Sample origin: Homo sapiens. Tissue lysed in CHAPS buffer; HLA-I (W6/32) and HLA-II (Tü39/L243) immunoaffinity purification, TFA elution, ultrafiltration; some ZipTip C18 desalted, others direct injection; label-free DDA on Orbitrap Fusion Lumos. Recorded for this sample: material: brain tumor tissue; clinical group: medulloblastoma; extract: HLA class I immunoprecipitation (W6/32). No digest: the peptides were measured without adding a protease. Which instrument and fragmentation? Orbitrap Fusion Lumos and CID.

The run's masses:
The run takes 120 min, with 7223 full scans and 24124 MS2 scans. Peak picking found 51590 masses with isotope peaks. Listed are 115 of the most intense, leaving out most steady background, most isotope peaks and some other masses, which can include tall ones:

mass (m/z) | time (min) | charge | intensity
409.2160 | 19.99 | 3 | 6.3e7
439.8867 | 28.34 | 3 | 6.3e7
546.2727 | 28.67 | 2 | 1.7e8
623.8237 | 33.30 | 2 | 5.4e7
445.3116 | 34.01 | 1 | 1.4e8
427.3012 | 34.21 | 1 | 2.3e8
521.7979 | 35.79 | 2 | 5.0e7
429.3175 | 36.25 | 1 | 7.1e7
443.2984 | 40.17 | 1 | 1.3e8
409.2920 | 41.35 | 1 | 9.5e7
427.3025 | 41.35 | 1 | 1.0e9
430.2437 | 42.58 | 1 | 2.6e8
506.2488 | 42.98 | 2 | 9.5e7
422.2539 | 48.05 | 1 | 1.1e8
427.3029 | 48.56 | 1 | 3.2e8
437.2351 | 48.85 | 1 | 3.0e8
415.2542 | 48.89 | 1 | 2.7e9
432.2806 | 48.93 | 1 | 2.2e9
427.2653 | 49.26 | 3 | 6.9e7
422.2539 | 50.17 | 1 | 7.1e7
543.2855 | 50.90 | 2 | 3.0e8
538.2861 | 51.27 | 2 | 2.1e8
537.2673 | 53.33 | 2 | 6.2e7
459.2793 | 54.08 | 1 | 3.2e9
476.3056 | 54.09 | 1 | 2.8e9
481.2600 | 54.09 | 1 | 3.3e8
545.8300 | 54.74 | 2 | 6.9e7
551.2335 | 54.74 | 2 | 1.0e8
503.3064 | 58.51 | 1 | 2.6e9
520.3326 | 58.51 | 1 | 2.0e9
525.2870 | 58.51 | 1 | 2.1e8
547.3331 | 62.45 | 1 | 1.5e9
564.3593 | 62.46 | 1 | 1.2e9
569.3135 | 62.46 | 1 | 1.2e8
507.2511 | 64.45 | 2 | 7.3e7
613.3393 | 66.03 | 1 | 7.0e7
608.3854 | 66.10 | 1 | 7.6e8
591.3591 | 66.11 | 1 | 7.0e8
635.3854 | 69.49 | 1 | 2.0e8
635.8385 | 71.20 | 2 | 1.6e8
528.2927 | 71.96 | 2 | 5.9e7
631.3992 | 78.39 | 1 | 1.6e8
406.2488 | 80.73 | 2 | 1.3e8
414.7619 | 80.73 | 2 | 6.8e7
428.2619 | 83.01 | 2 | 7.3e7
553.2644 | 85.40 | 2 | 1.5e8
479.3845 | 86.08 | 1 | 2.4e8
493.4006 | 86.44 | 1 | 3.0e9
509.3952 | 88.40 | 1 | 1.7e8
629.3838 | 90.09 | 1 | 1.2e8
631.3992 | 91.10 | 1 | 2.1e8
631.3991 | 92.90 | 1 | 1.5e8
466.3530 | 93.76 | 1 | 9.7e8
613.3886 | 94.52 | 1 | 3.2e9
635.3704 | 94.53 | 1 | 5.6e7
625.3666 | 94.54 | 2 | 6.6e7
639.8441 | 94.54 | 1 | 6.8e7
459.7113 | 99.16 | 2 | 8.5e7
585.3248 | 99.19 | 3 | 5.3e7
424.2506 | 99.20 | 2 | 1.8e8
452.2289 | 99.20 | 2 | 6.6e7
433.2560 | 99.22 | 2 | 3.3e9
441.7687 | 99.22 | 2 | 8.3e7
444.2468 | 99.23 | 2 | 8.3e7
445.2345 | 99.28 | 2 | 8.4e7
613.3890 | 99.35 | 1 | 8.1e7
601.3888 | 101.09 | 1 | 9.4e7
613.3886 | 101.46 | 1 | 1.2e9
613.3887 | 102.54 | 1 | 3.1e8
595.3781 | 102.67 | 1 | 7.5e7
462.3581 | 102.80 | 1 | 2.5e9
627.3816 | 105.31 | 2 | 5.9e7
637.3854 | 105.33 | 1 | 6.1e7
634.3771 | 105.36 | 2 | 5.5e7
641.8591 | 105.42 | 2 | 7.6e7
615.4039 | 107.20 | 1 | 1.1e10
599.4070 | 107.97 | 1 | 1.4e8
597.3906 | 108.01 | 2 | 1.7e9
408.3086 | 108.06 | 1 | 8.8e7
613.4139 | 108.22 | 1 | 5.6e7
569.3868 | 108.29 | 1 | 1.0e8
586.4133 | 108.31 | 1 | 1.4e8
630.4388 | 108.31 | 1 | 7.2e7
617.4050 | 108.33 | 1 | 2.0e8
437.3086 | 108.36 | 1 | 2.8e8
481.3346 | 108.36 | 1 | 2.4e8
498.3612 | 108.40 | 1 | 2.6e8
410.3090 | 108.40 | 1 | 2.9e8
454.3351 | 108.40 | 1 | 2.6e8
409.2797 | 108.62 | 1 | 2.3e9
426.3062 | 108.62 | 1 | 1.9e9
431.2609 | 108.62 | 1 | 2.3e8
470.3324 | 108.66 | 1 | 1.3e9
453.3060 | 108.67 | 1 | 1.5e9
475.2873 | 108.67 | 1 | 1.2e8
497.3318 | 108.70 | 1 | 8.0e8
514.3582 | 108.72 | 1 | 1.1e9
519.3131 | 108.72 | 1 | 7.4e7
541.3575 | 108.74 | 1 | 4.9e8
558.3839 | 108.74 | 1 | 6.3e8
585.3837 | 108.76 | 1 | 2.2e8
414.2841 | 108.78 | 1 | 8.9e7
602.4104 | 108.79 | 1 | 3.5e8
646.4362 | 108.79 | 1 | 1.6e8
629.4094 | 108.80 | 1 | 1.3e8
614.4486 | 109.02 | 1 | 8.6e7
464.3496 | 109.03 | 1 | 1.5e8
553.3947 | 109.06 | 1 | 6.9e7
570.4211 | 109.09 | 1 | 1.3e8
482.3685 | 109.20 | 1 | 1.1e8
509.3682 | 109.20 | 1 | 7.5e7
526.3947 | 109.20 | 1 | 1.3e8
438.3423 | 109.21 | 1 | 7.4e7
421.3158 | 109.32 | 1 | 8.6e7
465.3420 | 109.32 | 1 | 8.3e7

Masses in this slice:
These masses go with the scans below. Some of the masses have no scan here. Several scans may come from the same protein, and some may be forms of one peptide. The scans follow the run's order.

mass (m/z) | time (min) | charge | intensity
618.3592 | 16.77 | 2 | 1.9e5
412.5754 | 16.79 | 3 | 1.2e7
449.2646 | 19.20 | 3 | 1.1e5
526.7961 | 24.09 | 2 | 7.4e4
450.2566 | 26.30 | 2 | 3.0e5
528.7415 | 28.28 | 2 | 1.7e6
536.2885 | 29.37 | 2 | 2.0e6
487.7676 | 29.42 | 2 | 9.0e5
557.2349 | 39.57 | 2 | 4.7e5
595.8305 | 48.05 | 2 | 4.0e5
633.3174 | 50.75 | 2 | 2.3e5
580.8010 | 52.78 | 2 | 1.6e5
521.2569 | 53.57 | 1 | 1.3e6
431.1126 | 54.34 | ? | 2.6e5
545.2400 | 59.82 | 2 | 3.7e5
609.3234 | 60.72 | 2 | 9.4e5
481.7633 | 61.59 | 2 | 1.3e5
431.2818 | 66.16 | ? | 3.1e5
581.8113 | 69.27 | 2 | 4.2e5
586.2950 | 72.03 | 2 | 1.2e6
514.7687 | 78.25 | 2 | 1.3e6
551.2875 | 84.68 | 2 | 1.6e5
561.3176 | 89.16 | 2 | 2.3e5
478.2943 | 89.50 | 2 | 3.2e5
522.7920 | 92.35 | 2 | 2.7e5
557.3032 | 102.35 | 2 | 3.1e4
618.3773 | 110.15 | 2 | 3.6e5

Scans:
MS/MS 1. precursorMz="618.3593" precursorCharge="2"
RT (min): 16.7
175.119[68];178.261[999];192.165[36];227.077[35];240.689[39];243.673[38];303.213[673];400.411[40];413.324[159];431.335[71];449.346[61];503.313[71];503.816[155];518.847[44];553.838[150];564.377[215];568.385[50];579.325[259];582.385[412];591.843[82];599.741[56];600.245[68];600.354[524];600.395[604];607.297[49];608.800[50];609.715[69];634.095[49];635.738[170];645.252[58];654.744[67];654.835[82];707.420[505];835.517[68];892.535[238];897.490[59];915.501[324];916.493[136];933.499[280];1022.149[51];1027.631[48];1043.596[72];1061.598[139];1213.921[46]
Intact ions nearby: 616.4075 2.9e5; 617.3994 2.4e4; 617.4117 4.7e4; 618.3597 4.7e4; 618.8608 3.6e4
Peaks accounted for: 175.119 is y1 | 303.213 is y2 | 503.313 is y8++ | 553.838 is y9++ | 579.325 is y4 | 707.420 is y5 | 835.517 is y6 | 892.535 is y7 | 915.501 is b8-H2O | 933.499 is b8 | 1043.596 is b9-H2O | 1061.598 is b9
Leading candidate: ETIGKKFEKR
P(correct): 99%
Next best: none
Protein: X-ray repair cross-complementing protein 5 (XRCC5, P13010)

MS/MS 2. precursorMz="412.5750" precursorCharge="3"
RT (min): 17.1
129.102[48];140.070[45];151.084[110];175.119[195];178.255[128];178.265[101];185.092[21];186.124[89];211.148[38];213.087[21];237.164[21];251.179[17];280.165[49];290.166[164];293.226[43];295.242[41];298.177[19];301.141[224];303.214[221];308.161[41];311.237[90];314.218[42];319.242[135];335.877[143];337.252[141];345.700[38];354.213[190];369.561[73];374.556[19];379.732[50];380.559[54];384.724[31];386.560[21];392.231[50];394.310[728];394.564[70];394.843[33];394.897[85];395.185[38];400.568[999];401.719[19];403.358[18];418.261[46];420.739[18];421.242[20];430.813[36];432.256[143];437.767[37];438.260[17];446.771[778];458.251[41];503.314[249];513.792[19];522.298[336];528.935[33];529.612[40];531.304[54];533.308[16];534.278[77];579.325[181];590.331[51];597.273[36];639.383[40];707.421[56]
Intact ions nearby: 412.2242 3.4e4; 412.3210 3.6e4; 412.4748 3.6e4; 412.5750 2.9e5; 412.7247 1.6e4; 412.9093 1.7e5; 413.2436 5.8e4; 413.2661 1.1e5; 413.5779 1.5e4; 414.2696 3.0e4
Same neutral mass as scan 1, at another charge and at about the same time. Shared peaks include scan 1's y1, y2, y4, y5 and y8++.
Peaks accounted for: 175.119 is y1 | 213.087 is b2-H2O | 290.166 is y4++ | 303.214 is y2 | 314.218 is int. GKK | 335.877 is y8+++ | 345.700 is y5-NH3++ | 354.213 is y5++ | 369.561 is y9+++ | 418.261 is y6++ | 432.256 is y3 | 437.767 is y7-H2O++ | 438.260 is y7-NH3++ | 446.771 is y7++ | 458.251 is b8-H2O++ | 503.314 is y8++ | 522.298 is b9-H2O++ | 531.304 is b9++ | 533.308 is int. KKFE | 579.325 is y4 | 639.383 is b6-H2O | 707.421 is y5
Leading candidate: ETIGKKFEKR
P(correct): 99%
Next best: none
Protein: X-ray repair cross-complementing protein 5 (XRCC5, P13010)

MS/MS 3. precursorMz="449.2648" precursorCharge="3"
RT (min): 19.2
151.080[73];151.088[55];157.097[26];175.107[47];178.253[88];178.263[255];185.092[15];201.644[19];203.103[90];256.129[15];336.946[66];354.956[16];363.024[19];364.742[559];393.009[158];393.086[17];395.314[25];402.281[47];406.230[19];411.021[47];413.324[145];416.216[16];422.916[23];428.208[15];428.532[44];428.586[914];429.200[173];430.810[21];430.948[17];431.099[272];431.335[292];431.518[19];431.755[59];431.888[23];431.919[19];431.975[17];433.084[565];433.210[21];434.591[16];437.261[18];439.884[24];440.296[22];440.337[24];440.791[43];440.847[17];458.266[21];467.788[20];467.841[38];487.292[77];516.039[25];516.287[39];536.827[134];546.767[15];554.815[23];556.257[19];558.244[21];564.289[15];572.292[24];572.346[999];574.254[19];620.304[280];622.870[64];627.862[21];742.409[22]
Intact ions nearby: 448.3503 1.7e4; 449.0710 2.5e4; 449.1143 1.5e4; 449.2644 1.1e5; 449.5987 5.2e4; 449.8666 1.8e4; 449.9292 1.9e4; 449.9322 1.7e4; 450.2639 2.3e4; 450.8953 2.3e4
Peaks accounted for: 175.107 is a2 | 185.092 is b2-H2O | 201.644 is y3++ | 203.103 is b2 | 256.129 is b3-H2O | 402.281 is y3 | 487.292 is y8++ | 536.827 is y9++ | 572.346 is y10++ | 622.870 is y11++
Leading candidate: TTAVITNKDVRK
P(correct): 90%
Next best: none
Protein: Eukaryotic translation initiation factor 3 subunit E (EIF3E, P60228)

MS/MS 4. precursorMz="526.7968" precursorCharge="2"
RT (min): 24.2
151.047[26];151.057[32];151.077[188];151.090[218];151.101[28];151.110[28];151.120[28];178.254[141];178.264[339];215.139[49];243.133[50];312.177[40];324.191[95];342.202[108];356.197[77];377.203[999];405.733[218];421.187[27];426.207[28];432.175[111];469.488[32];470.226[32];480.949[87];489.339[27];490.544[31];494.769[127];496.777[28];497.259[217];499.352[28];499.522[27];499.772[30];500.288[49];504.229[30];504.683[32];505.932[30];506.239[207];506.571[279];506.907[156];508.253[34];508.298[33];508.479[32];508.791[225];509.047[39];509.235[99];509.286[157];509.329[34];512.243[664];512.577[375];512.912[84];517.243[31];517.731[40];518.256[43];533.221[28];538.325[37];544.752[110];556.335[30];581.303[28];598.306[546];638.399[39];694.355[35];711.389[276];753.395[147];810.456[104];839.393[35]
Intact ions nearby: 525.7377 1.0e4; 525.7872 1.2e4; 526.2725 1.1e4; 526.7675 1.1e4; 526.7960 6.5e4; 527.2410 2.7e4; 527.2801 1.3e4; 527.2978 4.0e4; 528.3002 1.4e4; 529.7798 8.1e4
Peaks accounted for: 215.139 is a2 | 243.133 is b2 | 312.177 is y2 | 324.191 is b3-H2O | 342.202 is b3 | 356.197 is y6++ | 405.733 is y7++ | 497.259 is y4 | 538.325 is b5-H2O | 556.335 is b5 | 598.306 is y5 | 694.355 is y6-NH3 | 711.389 is y6 | 810.456 is y7
Leading candidate: EIVITGQHR
P(correct): 99%
Next best: none
Protein: Activating signal cointegrator 1 complex subunit 1 (ASCC1, Q8N9N2)

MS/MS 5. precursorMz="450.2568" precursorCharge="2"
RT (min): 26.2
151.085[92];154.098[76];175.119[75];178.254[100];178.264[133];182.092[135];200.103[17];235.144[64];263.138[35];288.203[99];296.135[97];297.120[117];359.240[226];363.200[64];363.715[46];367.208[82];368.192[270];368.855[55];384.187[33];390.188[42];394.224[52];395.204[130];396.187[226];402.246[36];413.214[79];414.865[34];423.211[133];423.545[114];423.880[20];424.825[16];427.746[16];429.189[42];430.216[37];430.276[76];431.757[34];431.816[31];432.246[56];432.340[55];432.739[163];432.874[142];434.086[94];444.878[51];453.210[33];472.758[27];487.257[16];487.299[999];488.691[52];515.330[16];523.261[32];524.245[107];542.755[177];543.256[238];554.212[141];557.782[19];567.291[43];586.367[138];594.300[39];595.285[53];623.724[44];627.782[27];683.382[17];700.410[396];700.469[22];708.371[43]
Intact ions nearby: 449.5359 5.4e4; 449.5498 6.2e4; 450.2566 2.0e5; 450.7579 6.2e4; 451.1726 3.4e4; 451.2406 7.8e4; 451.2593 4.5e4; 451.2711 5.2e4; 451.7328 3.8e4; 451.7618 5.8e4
Peaks accounted for: 175.119 is y1 | 182.092 is b2-H2O | 200.103 is b2 | 288.203 is y2 | 296.135 is b3-H2O | 297.120 is b3-NH3 | 359.240 is y3 | 395.204 is b4-H2O | 396.187 is b4-NH3 | 413.214 is b4 | 430.276 is y4 | 453.210 is b5-NH3 | 487.299 is y5 | 523.261 is b6-H2O | 524.245 is b6-NH3 | 586.367 is y6 | 594.300 is b7-H2O | 595.285 is b7-NH3 | 683.382 is y7-NH3 | 700.410 is y7 | 708.371 is b8-NH3
Leading candidate: QANVGAALR
P(correct): 99%
Next best: none
Protein: HEAT repeat-containing protein 5B (HEATR5B, Q9P2D3) (or a close relative)

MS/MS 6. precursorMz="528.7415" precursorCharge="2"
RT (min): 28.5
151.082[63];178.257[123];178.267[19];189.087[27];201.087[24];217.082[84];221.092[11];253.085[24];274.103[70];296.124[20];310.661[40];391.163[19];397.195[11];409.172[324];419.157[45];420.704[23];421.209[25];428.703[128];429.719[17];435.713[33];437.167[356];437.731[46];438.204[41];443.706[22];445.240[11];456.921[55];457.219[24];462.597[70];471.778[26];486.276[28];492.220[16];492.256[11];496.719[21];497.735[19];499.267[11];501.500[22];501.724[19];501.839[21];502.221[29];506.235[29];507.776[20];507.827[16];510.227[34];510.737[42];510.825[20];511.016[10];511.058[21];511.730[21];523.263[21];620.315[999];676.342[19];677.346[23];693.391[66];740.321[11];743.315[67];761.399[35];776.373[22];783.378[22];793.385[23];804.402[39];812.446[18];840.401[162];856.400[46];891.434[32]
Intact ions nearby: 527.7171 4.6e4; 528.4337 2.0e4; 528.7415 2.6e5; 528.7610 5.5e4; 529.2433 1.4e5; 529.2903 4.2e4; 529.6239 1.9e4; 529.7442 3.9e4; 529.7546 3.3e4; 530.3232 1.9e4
Peaks accounted for: 189.087 is a2 | 217.082 is b2 | 221.092 is int. GY | 274.103 is b3 | 310.661 is y5++ | 409.172 is a4 | 419.157 is b4-H2O | 420.704 is y7++ | 437.167 is b4 | 438.204 is b8++ | 506.235 is y4-NH3 | 523.263 is y4 | 620.315 is y5 | 783.378 is y6 | 840.401 is y7
Leading candidate: SEGYPGQRY
P(correct): 99%
Next best: none
Protein: Serine hydroxymethyltransferase, cytosolic (SHMT1, P34896)

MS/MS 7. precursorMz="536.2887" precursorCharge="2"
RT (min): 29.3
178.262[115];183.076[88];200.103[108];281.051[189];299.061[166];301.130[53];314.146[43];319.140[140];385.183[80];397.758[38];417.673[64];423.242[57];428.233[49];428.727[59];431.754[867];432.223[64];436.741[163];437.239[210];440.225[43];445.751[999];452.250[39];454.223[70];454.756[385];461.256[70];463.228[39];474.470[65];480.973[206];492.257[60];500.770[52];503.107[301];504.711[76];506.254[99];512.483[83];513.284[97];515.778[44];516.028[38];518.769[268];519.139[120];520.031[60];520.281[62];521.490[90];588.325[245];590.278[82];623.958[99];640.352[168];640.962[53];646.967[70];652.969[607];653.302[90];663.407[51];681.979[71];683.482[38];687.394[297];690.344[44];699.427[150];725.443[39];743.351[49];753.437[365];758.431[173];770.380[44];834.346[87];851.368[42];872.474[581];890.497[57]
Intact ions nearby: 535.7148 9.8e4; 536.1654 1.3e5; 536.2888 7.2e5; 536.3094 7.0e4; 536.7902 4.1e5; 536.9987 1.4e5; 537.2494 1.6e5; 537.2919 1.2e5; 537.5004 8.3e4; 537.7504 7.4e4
Peaks accounted for: 183.076 is b2-NH3 | 200.103 is b2 | 301.130 is y2-H2O | 314.146 is b3 | 319.140 is y2 | 385.183 is b4 | 432.223 is y3 | 436.741 is y7++ | 437.239 is b8-NH3++ | 445.751 is b8++ | 492.257 is y8-NH3++ | 500.770 is y8++ | 588.325 is y4 | 640.352 is b6 | 687.394 is y5 | 725.443 is a7 | 753.437 is b7 | 758.431 is y6 | 872.474 is y7 | 890.497 is b8
Leading candidate: AQNAVRLHY
P(correct): 99%
Next best: none
Protein: Catenin beta-1 (CTNNB1, P35222)

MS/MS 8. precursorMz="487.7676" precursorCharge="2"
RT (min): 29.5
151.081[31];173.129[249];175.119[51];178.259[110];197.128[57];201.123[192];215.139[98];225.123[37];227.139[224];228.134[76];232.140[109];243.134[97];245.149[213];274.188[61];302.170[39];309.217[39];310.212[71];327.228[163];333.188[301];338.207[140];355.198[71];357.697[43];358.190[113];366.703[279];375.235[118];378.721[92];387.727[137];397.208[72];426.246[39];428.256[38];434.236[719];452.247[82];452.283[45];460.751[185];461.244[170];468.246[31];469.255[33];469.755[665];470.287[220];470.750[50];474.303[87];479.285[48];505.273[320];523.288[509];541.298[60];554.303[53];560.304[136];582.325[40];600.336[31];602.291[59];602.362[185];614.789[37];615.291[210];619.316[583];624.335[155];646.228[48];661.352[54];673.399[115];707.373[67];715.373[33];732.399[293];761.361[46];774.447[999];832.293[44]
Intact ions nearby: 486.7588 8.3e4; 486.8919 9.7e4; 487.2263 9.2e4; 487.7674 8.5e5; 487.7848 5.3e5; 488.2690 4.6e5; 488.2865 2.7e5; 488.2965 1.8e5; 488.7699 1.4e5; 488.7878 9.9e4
Peaks accounted for: 175.119 is y1 | 215.139 is a2 | 225.123 is b2-H2O | 228.134 is int. IN | 232.140 is y2 | 243.134 is b2 | 333.188 is y3 | 338.207 is b3-H2O | 357.697 is y7-H2O++ | 358.190 is y7-NH3++ | 366.703 is y7++ | 434.236 is y4 | 452.247 is b4-H2O | 505.273 is y5 | 523.288 is b5-H2O | 541.298 is b5 | 602.291 is y6-NH3 | 619.316 is y6 | 624.335 is b6-H2O | 715.373 is y7-NH3 | 732.399 is y7
Leading candidate: EIINATTGR
P(correct): 99%
Next best: none
Protein: Double-stranded RNA-specific editase B2 (ADARB2, Q9NS39)

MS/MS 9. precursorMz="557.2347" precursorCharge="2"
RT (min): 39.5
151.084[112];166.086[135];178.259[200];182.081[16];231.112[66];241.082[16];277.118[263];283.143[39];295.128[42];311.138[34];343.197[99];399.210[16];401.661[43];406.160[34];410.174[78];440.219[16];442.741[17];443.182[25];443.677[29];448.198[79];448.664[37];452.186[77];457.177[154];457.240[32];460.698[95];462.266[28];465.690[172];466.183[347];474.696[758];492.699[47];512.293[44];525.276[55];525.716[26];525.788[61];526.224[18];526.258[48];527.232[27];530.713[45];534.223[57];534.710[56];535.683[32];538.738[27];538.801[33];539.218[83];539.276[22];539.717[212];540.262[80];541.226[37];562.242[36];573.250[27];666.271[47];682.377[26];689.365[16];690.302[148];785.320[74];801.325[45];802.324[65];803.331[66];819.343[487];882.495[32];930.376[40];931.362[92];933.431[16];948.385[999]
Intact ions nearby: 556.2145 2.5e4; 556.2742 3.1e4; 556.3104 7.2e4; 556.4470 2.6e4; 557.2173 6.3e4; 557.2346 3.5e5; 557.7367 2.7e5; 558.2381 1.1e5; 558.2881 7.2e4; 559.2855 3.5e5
Peaks accounted for: 166.086 is y1 | 277.118 is y2-H2O | 283.143 is a2 | 295.128 is y2 | 311.138 is b2 | 401.661 is b6-NH3++ | 406.160 is y3-H2O | 410.174 is b6++ | 448.198 is b3 | 465.690 is b7-H2O++ | 466.183 is b7-NH3++ | 474.696 is b7++ | 527.232 is int. FHNQ | 534.223 is y4-H2O | 562.242 is b4 | 666.271 is y5 | 690.302 is b5 | 785.320 is y6-H2O | 801.325 is b6-H2O | 803.331 is y6 | 819.343 is b6 | 930.376 is b7-H2O | 931.362 is b7-NH3 | 948.385 is b7
Leading candidate: YFHNQEEF
P(correct): 99%
Next best: none
Protein: HLA class II histocompatibility antigen, DR beta 3 chain (HLA-DRB3, P79483)

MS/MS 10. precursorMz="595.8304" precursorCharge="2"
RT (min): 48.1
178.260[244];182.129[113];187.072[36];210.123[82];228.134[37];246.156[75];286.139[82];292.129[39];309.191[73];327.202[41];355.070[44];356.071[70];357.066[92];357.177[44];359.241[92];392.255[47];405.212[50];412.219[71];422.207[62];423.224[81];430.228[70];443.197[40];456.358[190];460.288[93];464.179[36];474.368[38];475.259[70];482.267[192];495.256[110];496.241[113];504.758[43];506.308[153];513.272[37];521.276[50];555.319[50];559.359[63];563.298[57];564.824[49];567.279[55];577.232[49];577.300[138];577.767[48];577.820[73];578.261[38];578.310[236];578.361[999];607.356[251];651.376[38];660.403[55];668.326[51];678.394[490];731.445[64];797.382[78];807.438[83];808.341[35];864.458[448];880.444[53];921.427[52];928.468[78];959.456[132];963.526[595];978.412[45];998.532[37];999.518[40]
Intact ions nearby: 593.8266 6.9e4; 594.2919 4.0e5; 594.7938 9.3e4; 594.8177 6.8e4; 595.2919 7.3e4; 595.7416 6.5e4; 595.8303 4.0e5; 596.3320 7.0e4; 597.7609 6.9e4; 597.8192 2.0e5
Peaks accounted for: 187.072 is int. GE | 210.123 is b2-H2O | 228.134 is b2 | 246.156 is y2 | 286.139 is int. VGE | 309.191 is b3-H2O | 327.202 is b3 | 357.177 is int. VGEA | 359.241 is y3 | 482.267 is y9++ | 495.256 is b5-H2O | 496.241 is b5-NH3 | 506.308 is y4 | 513.272 is b5 | 567.279 is b6-NH3 | 607.356 is y5 | 668.326 is b7-NH3 | 678.394 is y6 | 807.438 is y7 | 864.458 is y8 | 963.526 is y9 | 998.532 is b10-H2O | 999.518 is b10-NH3
Leading candidate: QVVGEATFIAR
P(correct): 99%
Next best: none
Protein: HEAT repeat-containing protein 5B (HEATR5B, Q9P2D3)

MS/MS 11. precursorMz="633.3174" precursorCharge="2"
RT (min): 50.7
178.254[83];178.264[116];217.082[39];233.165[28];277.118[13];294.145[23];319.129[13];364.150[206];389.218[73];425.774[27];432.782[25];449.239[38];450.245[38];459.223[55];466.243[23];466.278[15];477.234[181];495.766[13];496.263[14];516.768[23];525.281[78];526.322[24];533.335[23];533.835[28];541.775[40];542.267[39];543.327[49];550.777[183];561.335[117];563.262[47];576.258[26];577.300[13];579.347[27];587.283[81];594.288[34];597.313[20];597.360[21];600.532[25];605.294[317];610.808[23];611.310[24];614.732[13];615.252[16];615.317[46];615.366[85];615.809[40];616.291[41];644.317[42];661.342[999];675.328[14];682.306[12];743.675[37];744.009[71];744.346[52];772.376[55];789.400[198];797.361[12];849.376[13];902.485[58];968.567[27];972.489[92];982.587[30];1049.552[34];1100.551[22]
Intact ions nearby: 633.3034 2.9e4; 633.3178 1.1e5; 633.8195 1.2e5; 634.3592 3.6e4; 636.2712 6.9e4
Peaks accounted for: 217.082 is b2 | 277.118 is y2-NH3 | 294.145 is y2 | 364.150 is b3 | 389.218 is int. FLQ | 449.239 is a4 | 450.245 is y3 | 459.223 is b4-H2O | 477.234 is b4 | 496.263 is int. QPNR | 516.768 is y8-NH3++ | 525.281 is y8++ | 541.775 is b9-H2O++ | 542.267 is b9-NH3++ | 550.777 is b9++ | 577.300 is a5 | 587.283 is b5-H2O | 605.294 is b5 | 644.317 is y5-NH3 | 661.342 is y5 | 772.376 is y6-NH3 | 789.400 is y6 | 902.485 is y7 | 972.489 is b8 | 1049.552 is y8 | 1100.551 is b9
Leading candidate: SEFLQPNRQF
P(correct): 99%
Next best: none
Protein: 2'-5'-oligoadenylate synthase 3 (OAS3, Q9Y6K5)

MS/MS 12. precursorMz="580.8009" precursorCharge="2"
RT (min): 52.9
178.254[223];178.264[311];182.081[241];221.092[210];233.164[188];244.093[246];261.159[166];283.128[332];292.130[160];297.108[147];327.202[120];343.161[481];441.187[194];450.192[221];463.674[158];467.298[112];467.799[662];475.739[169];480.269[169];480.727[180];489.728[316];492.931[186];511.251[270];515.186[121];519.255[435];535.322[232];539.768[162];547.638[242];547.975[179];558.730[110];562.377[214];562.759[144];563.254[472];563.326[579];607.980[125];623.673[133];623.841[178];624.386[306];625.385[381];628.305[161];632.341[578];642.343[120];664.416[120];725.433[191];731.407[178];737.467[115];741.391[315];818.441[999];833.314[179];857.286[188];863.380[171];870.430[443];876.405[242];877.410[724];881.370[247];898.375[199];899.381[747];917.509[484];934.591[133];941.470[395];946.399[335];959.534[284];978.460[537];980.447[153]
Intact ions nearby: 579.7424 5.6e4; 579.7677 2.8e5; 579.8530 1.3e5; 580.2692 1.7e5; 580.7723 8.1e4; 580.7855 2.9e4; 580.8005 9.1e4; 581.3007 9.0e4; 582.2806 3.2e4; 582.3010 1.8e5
Peaks accounted for: 244.093 is b2 | 343.161 is b3 | 511.251 is b5-H2O | 519.255 is y4 | 632.341 is y5 | 642.343 is b6 | 731.407 is y6 | 818.441 is y7 | 917.509 is y8
Leading candidate: NEVSVIKEGW
P(correct): 99%
Next best: none
Protein: RAC-beta serine/threonine-protein kinase (AKT2, P31751)

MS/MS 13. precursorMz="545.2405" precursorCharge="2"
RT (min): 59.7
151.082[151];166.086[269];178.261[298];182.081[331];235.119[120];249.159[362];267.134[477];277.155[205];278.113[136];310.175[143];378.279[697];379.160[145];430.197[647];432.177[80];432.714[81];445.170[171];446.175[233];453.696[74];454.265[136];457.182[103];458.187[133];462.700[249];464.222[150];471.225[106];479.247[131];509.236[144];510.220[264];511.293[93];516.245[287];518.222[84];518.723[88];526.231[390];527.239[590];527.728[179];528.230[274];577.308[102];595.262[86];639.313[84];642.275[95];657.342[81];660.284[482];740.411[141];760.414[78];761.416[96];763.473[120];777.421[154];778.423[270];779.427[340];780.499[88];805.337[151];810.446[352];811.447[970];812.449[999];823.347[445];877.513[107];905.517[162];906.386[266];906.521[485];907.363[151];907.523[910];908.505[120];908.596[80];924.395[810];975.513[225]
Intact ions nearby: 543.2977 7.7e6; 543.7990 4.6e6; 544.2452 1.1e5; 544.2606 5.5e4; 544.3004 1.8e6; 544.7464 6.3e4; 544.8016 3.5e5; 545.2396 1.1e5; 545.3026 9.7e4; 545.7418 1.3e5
Peaks accounted for: 166.086 is y1 | 267.134 is y2 | 379.160 is int. NYT | 430.197 is y3 | 526.231 is y4-H2O | 528.230 is b5-H2O | 639.313 is y5-H2O | 642.275 is b6-H2O | 660.284 is b6 | 805.337 is b7-H2O | 823.347 is b7 | 906.386 is b8-H2O | 907.363 is b8-NH3 | 924.395 is b8
Leading candidate: EESSINYTF
P(correct): 90%
Next best: none
Protein: E3 SUMO-protein ligase RanBP2 (RANBP2, P49792) (or a close relative)

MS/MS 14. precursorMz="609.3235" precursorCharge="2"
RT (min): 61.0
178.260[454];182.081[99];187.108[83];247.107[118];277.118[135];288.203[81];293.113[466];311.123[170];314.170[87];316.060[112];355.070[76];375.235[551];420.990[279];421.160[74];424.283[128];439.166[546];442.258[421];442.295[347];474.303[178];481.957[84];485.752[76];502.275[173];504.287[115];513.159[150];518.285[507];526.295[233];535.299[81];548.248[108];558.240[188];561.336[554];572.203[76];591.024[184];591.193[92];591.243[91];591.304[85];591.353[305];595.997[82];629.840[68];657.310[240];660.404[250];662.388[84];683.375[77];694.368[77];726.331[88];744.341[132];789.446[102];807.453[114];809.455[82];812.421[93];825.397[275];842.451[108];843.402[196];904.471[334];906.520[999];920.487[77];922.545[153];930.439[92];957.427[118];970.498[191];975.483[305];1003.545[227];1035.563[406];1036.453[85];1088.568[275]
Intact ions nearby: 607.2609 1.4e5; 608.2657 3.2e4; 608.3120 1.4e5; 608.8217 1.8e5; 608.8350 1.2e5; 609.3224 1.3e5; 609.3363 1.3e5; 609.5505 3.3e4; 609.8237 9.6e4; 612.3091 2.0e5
Peaks accounted for: 187.108 is a2 | 288.203 is y2 | 314.170 is b3 | 375.235 is y3 | 474.303 is y4 | 502.275 is y9++ | 558.240 is b5 | 561.336 is y5 | 657.310 is b6 | 660.404 is y6 | 726.331 is b7-H2O | 744.341 is b7 | 789.446 is y7 | 825.397 is b8-H2O | 843.402 is b8 | 904.471 is y8 | 930.439 is b9 | 1003.545 is y9
Leading candidate: DVVDEVSVSLR
P(correct): 99%
Next best: none
Protein: Rho-related BTB domain-containing protein 1 (RHOBTB1, O94844)
Probably mixed in: VFQYRLVEY (2+), giving 182.081 is y1 | 311.123 is y2 | 694.368 is b5 | 807.453 is b6 | 906.520 is b7 | 970.498 is y7 | 1035.563 is b8

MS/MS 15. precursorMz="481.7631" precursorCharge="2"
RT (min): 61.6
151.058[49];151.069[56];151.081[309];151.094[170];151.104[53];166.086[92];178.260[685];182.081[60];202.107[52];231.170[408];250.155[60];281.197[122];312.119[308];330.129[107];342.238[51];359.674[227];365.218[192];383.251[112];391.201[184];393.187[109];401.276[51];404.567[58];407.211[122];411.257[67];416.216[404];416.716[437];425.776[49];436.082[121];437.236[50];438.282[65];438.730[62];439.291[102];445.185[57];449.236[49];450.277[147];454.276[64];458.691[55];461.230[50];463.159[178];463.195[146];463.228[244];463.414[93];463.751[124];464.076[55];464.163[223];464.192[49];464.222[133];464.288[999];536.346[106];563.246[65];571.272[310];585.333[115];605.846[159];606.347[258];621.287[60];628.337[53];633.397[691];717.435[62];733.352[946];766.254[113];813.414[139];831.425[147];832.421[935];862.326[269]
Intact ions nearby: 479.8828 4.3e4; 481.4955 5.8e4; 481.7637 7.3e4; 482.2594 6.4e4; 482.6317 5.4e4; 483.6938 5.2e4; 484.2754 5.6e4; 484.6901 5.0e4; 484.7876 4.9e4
Peaks accounted for: 312.119 is b3-H2O | 330.129 is b3 | 342.238 is y3 | 439.291 is y4 | 536.346 is y5 | 621.287 is b6 | 633.397 is y6 | 813.414 is b8-H2O | 831.425 is b8
Leading candidate: EEAPPPPLL
P(correct): 90%
Next best: none
Protein: mRNA-capping enzyme (RNGTT, O60942)

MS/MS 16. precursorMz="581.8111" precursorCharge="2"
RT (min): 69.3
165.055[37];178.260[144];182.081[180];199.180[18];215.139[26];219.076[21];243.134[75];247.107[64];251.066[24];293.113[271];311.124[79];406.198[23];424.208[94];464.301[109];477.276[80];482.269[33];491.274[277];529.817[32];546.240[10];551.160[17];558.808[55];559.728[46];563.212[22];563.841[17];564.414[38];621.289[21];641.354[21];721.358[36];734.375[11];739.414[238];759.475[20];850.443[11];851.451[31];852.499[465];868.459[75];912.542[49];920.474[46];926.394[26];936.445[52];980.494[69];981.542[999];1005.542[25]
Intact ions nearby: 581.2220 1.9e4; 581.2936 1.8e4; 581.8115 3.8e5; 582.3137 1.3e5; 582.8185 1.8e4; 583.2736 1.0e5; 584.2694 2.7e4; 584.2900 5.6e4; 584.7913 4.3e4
Peaks accounted for: 182.081 is y1 | 199.180 is a2 | 215.139 is int. LE-CO | 243.134 is int. LE | 293.113 is y2-H2O | 311.124 is y2 | 406.198 is y3-H2O | 424.208 is y3 | 482.269 is b8-H2O++ | 491.274 is b8++ | 739.414 is b6 | 852.499 is b7 | 936.445 is y7 | 981.542 is b8
Leading candidate: LLFHEVLEY
P(correct): 99%
Next best: none
Protein: Cytoplasmic dynein 2 heavy chain 1 (DYNC2H1, Q8NCM8)

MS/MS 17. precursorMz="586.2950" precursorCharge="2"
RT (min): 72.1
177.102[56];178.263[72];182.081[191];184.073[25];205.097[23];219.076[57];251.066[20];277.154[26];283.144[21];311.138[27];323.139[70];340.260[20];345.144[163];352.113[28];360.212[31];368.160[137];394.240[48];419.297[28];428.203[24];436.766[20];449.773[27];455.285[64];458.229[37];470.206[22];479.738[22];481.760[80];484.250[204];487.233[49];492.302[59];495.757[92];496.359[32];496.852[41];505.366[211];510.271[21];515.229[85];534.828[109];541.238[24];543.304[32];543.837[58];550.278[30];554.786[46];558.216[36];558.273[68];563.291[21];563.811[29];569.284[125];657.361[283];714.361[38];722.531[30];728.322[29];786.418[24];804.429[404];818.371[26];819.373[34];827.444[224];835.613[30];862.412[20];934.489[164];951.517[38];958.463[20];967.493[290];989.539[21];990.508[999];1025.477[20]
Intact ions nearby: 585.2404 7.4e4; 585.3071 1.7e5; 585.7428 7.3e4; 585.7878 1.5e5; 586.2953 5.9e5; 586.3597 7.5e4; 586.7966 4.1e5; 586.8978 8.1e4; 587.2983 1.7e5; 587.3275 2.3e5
Peaks accounted for: 177.102 is a2 | 182.081 is y1 | 205.097 is b2 | 277.154 is int. LY | 283.144 is int. FY-CO | 311.138 is int. FY | 345.144 is y2 | 368.160 is b3 | 458.229 is y3 | 484.250 is y7++ | 487.233 is a4 | 495.757 is b8++ | 510.271 is int. YFAK | 515.229 is b4 | 657.361 is y5 | 714.361 is b6 | 804.429 is y6 | 827.444 is b7 | 967.493 is y7 | 990.508 is b8
Leading candidate: GFYFAKLYY
P(correct): 99%
Next best: none
Protein: E3 SUMO-protein ligase RanBP2 (RANBP2, P49792) (or a close relative)

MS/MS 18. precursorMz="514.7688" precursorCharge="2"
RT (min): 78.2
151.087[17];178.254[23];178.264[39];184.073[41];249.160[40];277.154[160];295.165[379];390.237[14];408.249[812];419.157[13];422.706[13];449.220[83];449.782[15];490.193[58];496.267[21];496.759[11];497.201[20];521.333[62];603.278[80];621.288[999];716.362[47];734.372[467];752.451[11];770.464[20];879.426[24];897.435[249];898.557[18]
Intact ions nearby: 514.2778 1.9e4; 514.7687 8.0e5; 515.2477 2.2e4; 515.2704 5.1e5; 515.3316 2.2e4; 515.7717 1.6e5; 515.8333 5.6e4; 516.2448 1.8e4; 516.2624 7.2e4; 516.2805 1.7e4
Peaks accounted for: 277.154 is y2-H2O | 295.165 is y2 | 390.237 is y3-H2O | 408.249 is y3 | 419.157 is b4-H2O | 490.193 is b5-H2O | 521.333 is y4 | 603.278 is b6-H2O | 621.288 is b6 | 716.362 is b7-H2O | 734.372 is b7 | 879.426 is b8-H2O | 897.435 is b8
Leading candidate: YGTDAIIYL
P(correct): 99%
Next best: none
Protein: [Pyruvate dehydrogenase (acetyl-transferring)] kinase isozyme 4, mitochondrial (PDK4, Q16654)

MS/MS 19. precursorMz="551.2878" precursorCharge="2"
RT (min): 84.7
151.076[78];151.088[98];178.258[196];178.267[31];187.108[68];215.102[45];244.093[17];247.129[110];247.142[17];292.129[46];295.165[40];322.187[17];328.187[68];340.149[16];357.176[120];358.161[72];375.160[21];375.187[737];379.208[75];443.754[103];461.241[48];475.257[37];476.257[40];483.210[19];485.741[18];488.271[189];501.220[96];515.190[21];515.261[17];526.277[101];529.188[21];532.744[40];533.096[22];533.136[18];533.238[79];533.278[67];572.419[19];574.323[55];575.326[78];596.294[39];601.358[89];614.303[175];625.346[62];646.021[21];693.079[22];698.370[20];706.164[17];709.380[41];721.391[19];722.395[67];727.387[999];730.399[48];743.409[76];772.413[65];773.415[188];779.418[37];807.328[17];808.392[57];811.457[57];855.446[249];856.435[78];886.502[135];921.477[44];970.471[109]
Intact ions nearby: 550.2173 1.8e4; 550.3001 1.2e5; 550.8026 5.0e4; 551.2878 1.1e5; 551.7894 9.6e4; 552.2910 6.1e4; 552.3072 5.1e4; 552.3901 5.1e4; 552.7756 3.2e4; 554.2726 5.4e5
Peaks accounted for: 244.093 is int. QD | 247.129 is y2 | 357.176 is y3-H2O | 358.161 is y3-NH3 | 375.187 is y3 | 483.210 is b4-H2O | 488.271 is y4 | 501.220 is b4 | 596.294 is b5-H2O | 601.358 is y5 | 614.303 is b5 | 709.380 is b6-H2O | 727.387 is b6 | 730.399 is y6 | 855.446 is b7 | 970.471 is b8
Leading candidate: EEIELLQDL
P(correct): 99%
Next best: none
Protein: PHD finger protein 11 (PHF11, Q9UIL8)
Probably mixed in: DVIFVFGFR (2+), giving 215.102 is b2 | 322.187 is y2 | 328.187 is b3 | 379.208 is y3 | 475.257 is b4 | 526.277 is y4 | 574.323 is b5 | 625.346 is y5 | 721.391 is b6 | 772.413 is y6

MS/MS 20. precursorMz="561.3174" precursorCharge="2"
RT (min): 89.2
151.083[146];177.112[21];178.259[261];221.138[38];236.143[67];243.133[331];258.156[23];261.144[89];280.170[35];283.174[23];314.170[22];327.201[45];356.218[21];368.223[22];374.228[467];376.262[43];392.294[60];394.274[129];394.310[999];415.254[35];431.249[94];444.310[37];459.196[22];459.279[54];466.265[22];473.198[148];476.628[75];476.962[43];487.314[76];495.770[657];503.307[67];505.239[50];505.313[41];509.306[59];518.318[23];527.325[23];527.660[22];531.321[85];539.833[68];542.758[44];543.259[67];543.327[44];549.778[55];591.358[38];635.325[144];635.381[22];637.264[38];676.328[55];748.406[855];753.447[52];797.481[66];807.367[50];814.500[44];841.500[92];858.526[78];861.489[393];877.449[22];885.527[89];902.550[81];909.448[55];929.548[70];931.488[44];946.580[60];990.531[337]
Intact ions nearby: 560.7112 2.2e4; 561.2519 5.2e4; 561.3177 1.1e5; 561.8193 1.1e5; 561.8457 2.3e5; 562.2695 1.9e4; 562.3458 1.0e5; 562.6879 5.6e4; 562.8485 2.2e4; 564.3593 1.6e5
Peaks accounted for: 243.133 is y2-H2O | 261.144 is y2 | 356.218 is y3-H2O | 374.228 is y3 | 487.314 is y4 | 635.325 is b5 | 748.406 is b6 | 861.489 is b7 | 990.531 is b8
Leading candidate: IVM[+15.9949]QFILEL
P(correct): 98%
Next best: none
Protein: Hsp90 co-chaperone Cdc37 (CDC37, Q16543)

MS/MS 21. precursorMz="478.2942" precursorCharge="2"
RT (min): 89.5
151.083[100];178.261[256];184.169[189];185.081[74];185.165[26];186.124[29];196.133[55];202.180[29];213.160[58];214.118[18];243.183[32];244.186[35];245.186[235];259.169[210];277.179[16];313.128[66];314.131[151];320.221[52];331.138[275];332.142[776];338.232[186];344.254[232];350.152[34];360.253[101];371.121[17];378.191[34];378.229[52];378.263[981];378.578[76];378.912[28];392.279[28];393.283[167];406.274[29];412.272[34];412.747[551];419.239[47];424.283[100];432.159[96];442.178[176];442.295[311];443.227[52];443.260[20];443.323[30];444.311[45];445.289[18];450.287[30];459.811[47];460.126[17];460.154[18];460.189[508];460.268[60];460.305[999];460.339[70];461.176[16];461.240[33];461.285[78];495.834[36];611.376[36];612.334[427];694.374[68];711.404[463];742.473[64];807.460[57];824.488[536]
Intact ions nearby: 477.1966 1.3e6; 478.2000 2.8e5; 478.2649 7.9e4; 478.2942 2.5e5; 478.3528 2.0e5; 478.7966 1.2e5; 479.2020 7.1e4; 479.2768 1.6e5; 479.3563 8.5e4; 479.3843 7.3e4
Peaks accounted for: 186.124 is a2 | 214.118 is b2 | 245.186 is y2 | 344.254 is y3 | 443.323 is y4 | 612.334 is b6 | 694.374 is b7-NH3 | 711.404 is b7 | 742.473 is y7 | 807.460 is b8-NH3 | 824.488 is b8
Leading candidate: NVADLVVIL
P(correct): 99%
Next best: none
Protein: Interleukin enhancer-binding factor 2 (ILF2, Q12905)

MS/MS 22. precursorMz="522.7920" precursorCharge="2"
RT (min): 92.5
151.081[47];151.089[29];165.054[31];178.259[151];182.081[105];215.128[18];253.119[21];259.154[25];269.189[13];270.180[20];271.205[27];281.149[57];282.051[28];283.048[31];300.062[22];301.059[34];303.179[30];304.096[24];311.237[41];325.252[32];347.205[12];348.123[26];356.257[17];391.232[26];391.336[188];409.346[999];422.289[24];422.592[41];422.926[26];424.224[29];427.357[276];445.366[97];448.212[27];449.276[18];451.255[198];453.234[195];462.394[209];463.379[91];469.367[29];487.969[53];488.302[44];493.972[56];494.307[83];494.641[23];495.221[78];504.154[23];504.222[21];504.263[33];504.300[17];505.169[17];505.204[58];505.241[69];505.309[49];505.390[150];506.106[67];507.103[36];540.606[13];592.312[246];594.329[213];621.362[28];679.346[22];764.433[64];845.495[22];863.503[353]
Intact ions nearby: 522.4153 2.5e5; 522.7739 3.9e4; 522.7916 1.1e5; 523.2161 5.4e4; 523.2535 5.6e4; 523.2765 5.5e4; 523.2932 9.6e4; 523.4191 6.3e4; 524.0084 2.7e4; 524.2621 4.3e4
Peaks accounted for: 182.081 is y1 | 270.180 is int. GLV | 281.149 is y2 | 424.224 is b3 | 451.255 is y4 | 594.329 is b5 | 621.362 is y6 | 764.433 is b7 | 845.495 is b8-H2O | 863.503 is b8
Leading candidate: FLYGLGLVY
P(correct): 98%
Next best: none
Protein: Lysine-specific demethylase 6A (KDM6A, O15550) (or a close relative)

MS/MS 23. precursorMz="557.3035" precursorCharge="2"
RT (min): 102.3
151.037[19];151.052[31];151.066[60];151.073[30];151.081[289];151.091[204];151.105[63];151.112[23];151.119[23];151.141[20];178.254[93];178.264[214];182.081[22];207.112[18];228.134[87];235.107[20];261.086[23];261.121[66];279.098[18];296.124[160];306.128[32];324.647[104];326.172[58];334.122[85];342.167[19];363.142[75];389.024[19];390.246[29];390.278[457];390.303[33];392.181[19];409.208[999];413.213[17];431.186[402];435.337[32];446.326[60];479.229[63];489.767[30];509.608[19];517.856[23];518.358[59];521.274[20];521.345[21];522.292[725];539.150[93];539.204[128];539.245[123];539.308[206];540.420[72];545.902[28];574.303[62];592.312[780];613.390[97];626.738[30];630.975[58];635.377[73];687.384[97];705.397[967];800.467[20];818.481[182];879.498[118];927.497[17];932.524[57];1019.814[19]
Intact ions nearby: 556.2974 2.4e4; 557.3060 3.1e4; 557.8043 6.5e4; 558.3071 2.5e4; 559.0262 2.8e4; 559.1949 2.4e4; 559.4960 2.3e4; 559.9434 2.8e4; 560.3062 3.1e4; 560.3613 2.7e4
Peaks accounted for: 182.081 is y1 | 207.112 is a2 | 228.134 is int. LN | 235.107 is b2 | 279.098 is y2-NH3 | 296.124 is y2 | 392.181 is y3-NH3 | 409.208 is y3 | 479.229 is b4 | 522.292 is y4 | 574.303 is b5-H2O | 592.312 is b5 | 635.377 is y5 | 687.384 is b6-H2O | 705.397 is b6 | 800.467 is b7-H2O | 818.481 is b7 | 879.498 is y7 | 932.524 is b8
Leading candidate: SFPFILLNY
P(correct): 99%
Next best: none
Protein: Serine-protein kinase ATM (ATM, Q13315)

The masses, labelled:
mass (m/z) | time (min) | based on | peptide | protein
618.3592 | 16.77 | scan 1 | ETIGKKFEKR | XRCC5
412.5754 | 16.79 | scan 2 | ETIGKKFEKR | XRCC5
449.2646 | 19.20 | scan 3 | TTAVITNKDVRK | EIF3E
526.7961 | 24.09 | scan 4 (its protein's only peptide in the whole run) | EIVITGQHR | ASCC1 (rests on one peptide)
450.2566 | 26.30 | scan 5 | QANVGAALR | HEATR5B (or a close relative)
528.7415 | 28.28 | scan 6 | SEGYPGQRY | SHMT1
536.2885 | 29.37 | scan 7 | AQNAVRLHY | CTNNB1
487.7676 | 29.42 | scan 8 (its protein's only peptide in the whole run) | EIINATTGR | ADARB2 (rests on one peptide)
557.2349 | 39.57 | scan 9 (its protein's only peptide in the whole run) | YFHNQEEF | HLA-DRB3 (rests on one peptide)
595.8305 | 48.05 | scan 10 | QVVGEATFIAR | HEATR5B
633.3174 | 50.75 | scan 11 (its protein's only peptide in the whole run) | SEFLQPNRQF | OAS3 (rests on one peptide)
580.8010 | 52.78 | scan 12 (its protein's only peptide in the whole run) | NEVSVIKEGW | AKT2 (rests on one peptide)
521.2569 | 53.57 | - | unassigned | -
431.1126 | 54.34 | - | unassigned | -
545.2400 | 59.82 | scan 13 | EESSINYTF | RANBP2 (or a close relative)
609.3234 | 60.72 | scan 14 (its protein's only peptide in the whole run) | DVVDEVSVSLR | RHOBTB1 (rests on one peptide)
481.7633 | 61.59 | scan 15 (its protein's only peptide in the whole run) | EEAPPPPLL | RNGTT (rests on one peptide)
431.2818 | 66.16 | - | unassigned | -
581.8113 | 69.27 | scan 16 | LLFHEVLEY | DYNC2H1
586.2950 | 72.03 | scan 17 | GFYFAKLYY | RANBP2 (or a close relative)
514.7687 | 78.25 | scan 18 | YGTDAIIYL | PDK4
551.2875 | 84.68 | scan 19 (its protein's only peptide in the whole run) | EEIELLQDL | PHF11 (rests on one peptide)
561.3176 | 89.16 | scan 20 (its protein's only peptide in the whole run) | IVM[+15.9949]QFILEL | CDC37 (rests on one peptide)
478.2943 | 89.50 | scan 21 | NVADLVVIL | ILF2
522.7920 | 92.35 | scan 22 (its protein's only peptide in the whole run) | FLYGLGLVY | KDM6A (or a close relative) (rests on one peptide)
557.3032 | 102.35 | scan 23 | SFPFILLNY | ATM
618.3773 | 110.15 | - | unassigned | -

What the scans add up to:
- Scans 5 and 10: 2 peptides of HEAT repeat-containing protein 5B (HEATR5B, Q9P2D3). These scans cover residues 881-891 and 1343-1351 of its 2071 residues. 1 of the peptides could also come from a close relative.
- Scans 13 and 17: 2 peptides of E3 SUMO-protein ligase RanBP2 (RANBP2, P49792). These scans cover residues 29-37 and 2603-2611 of its 3224 residues. Each could also come from a close relative.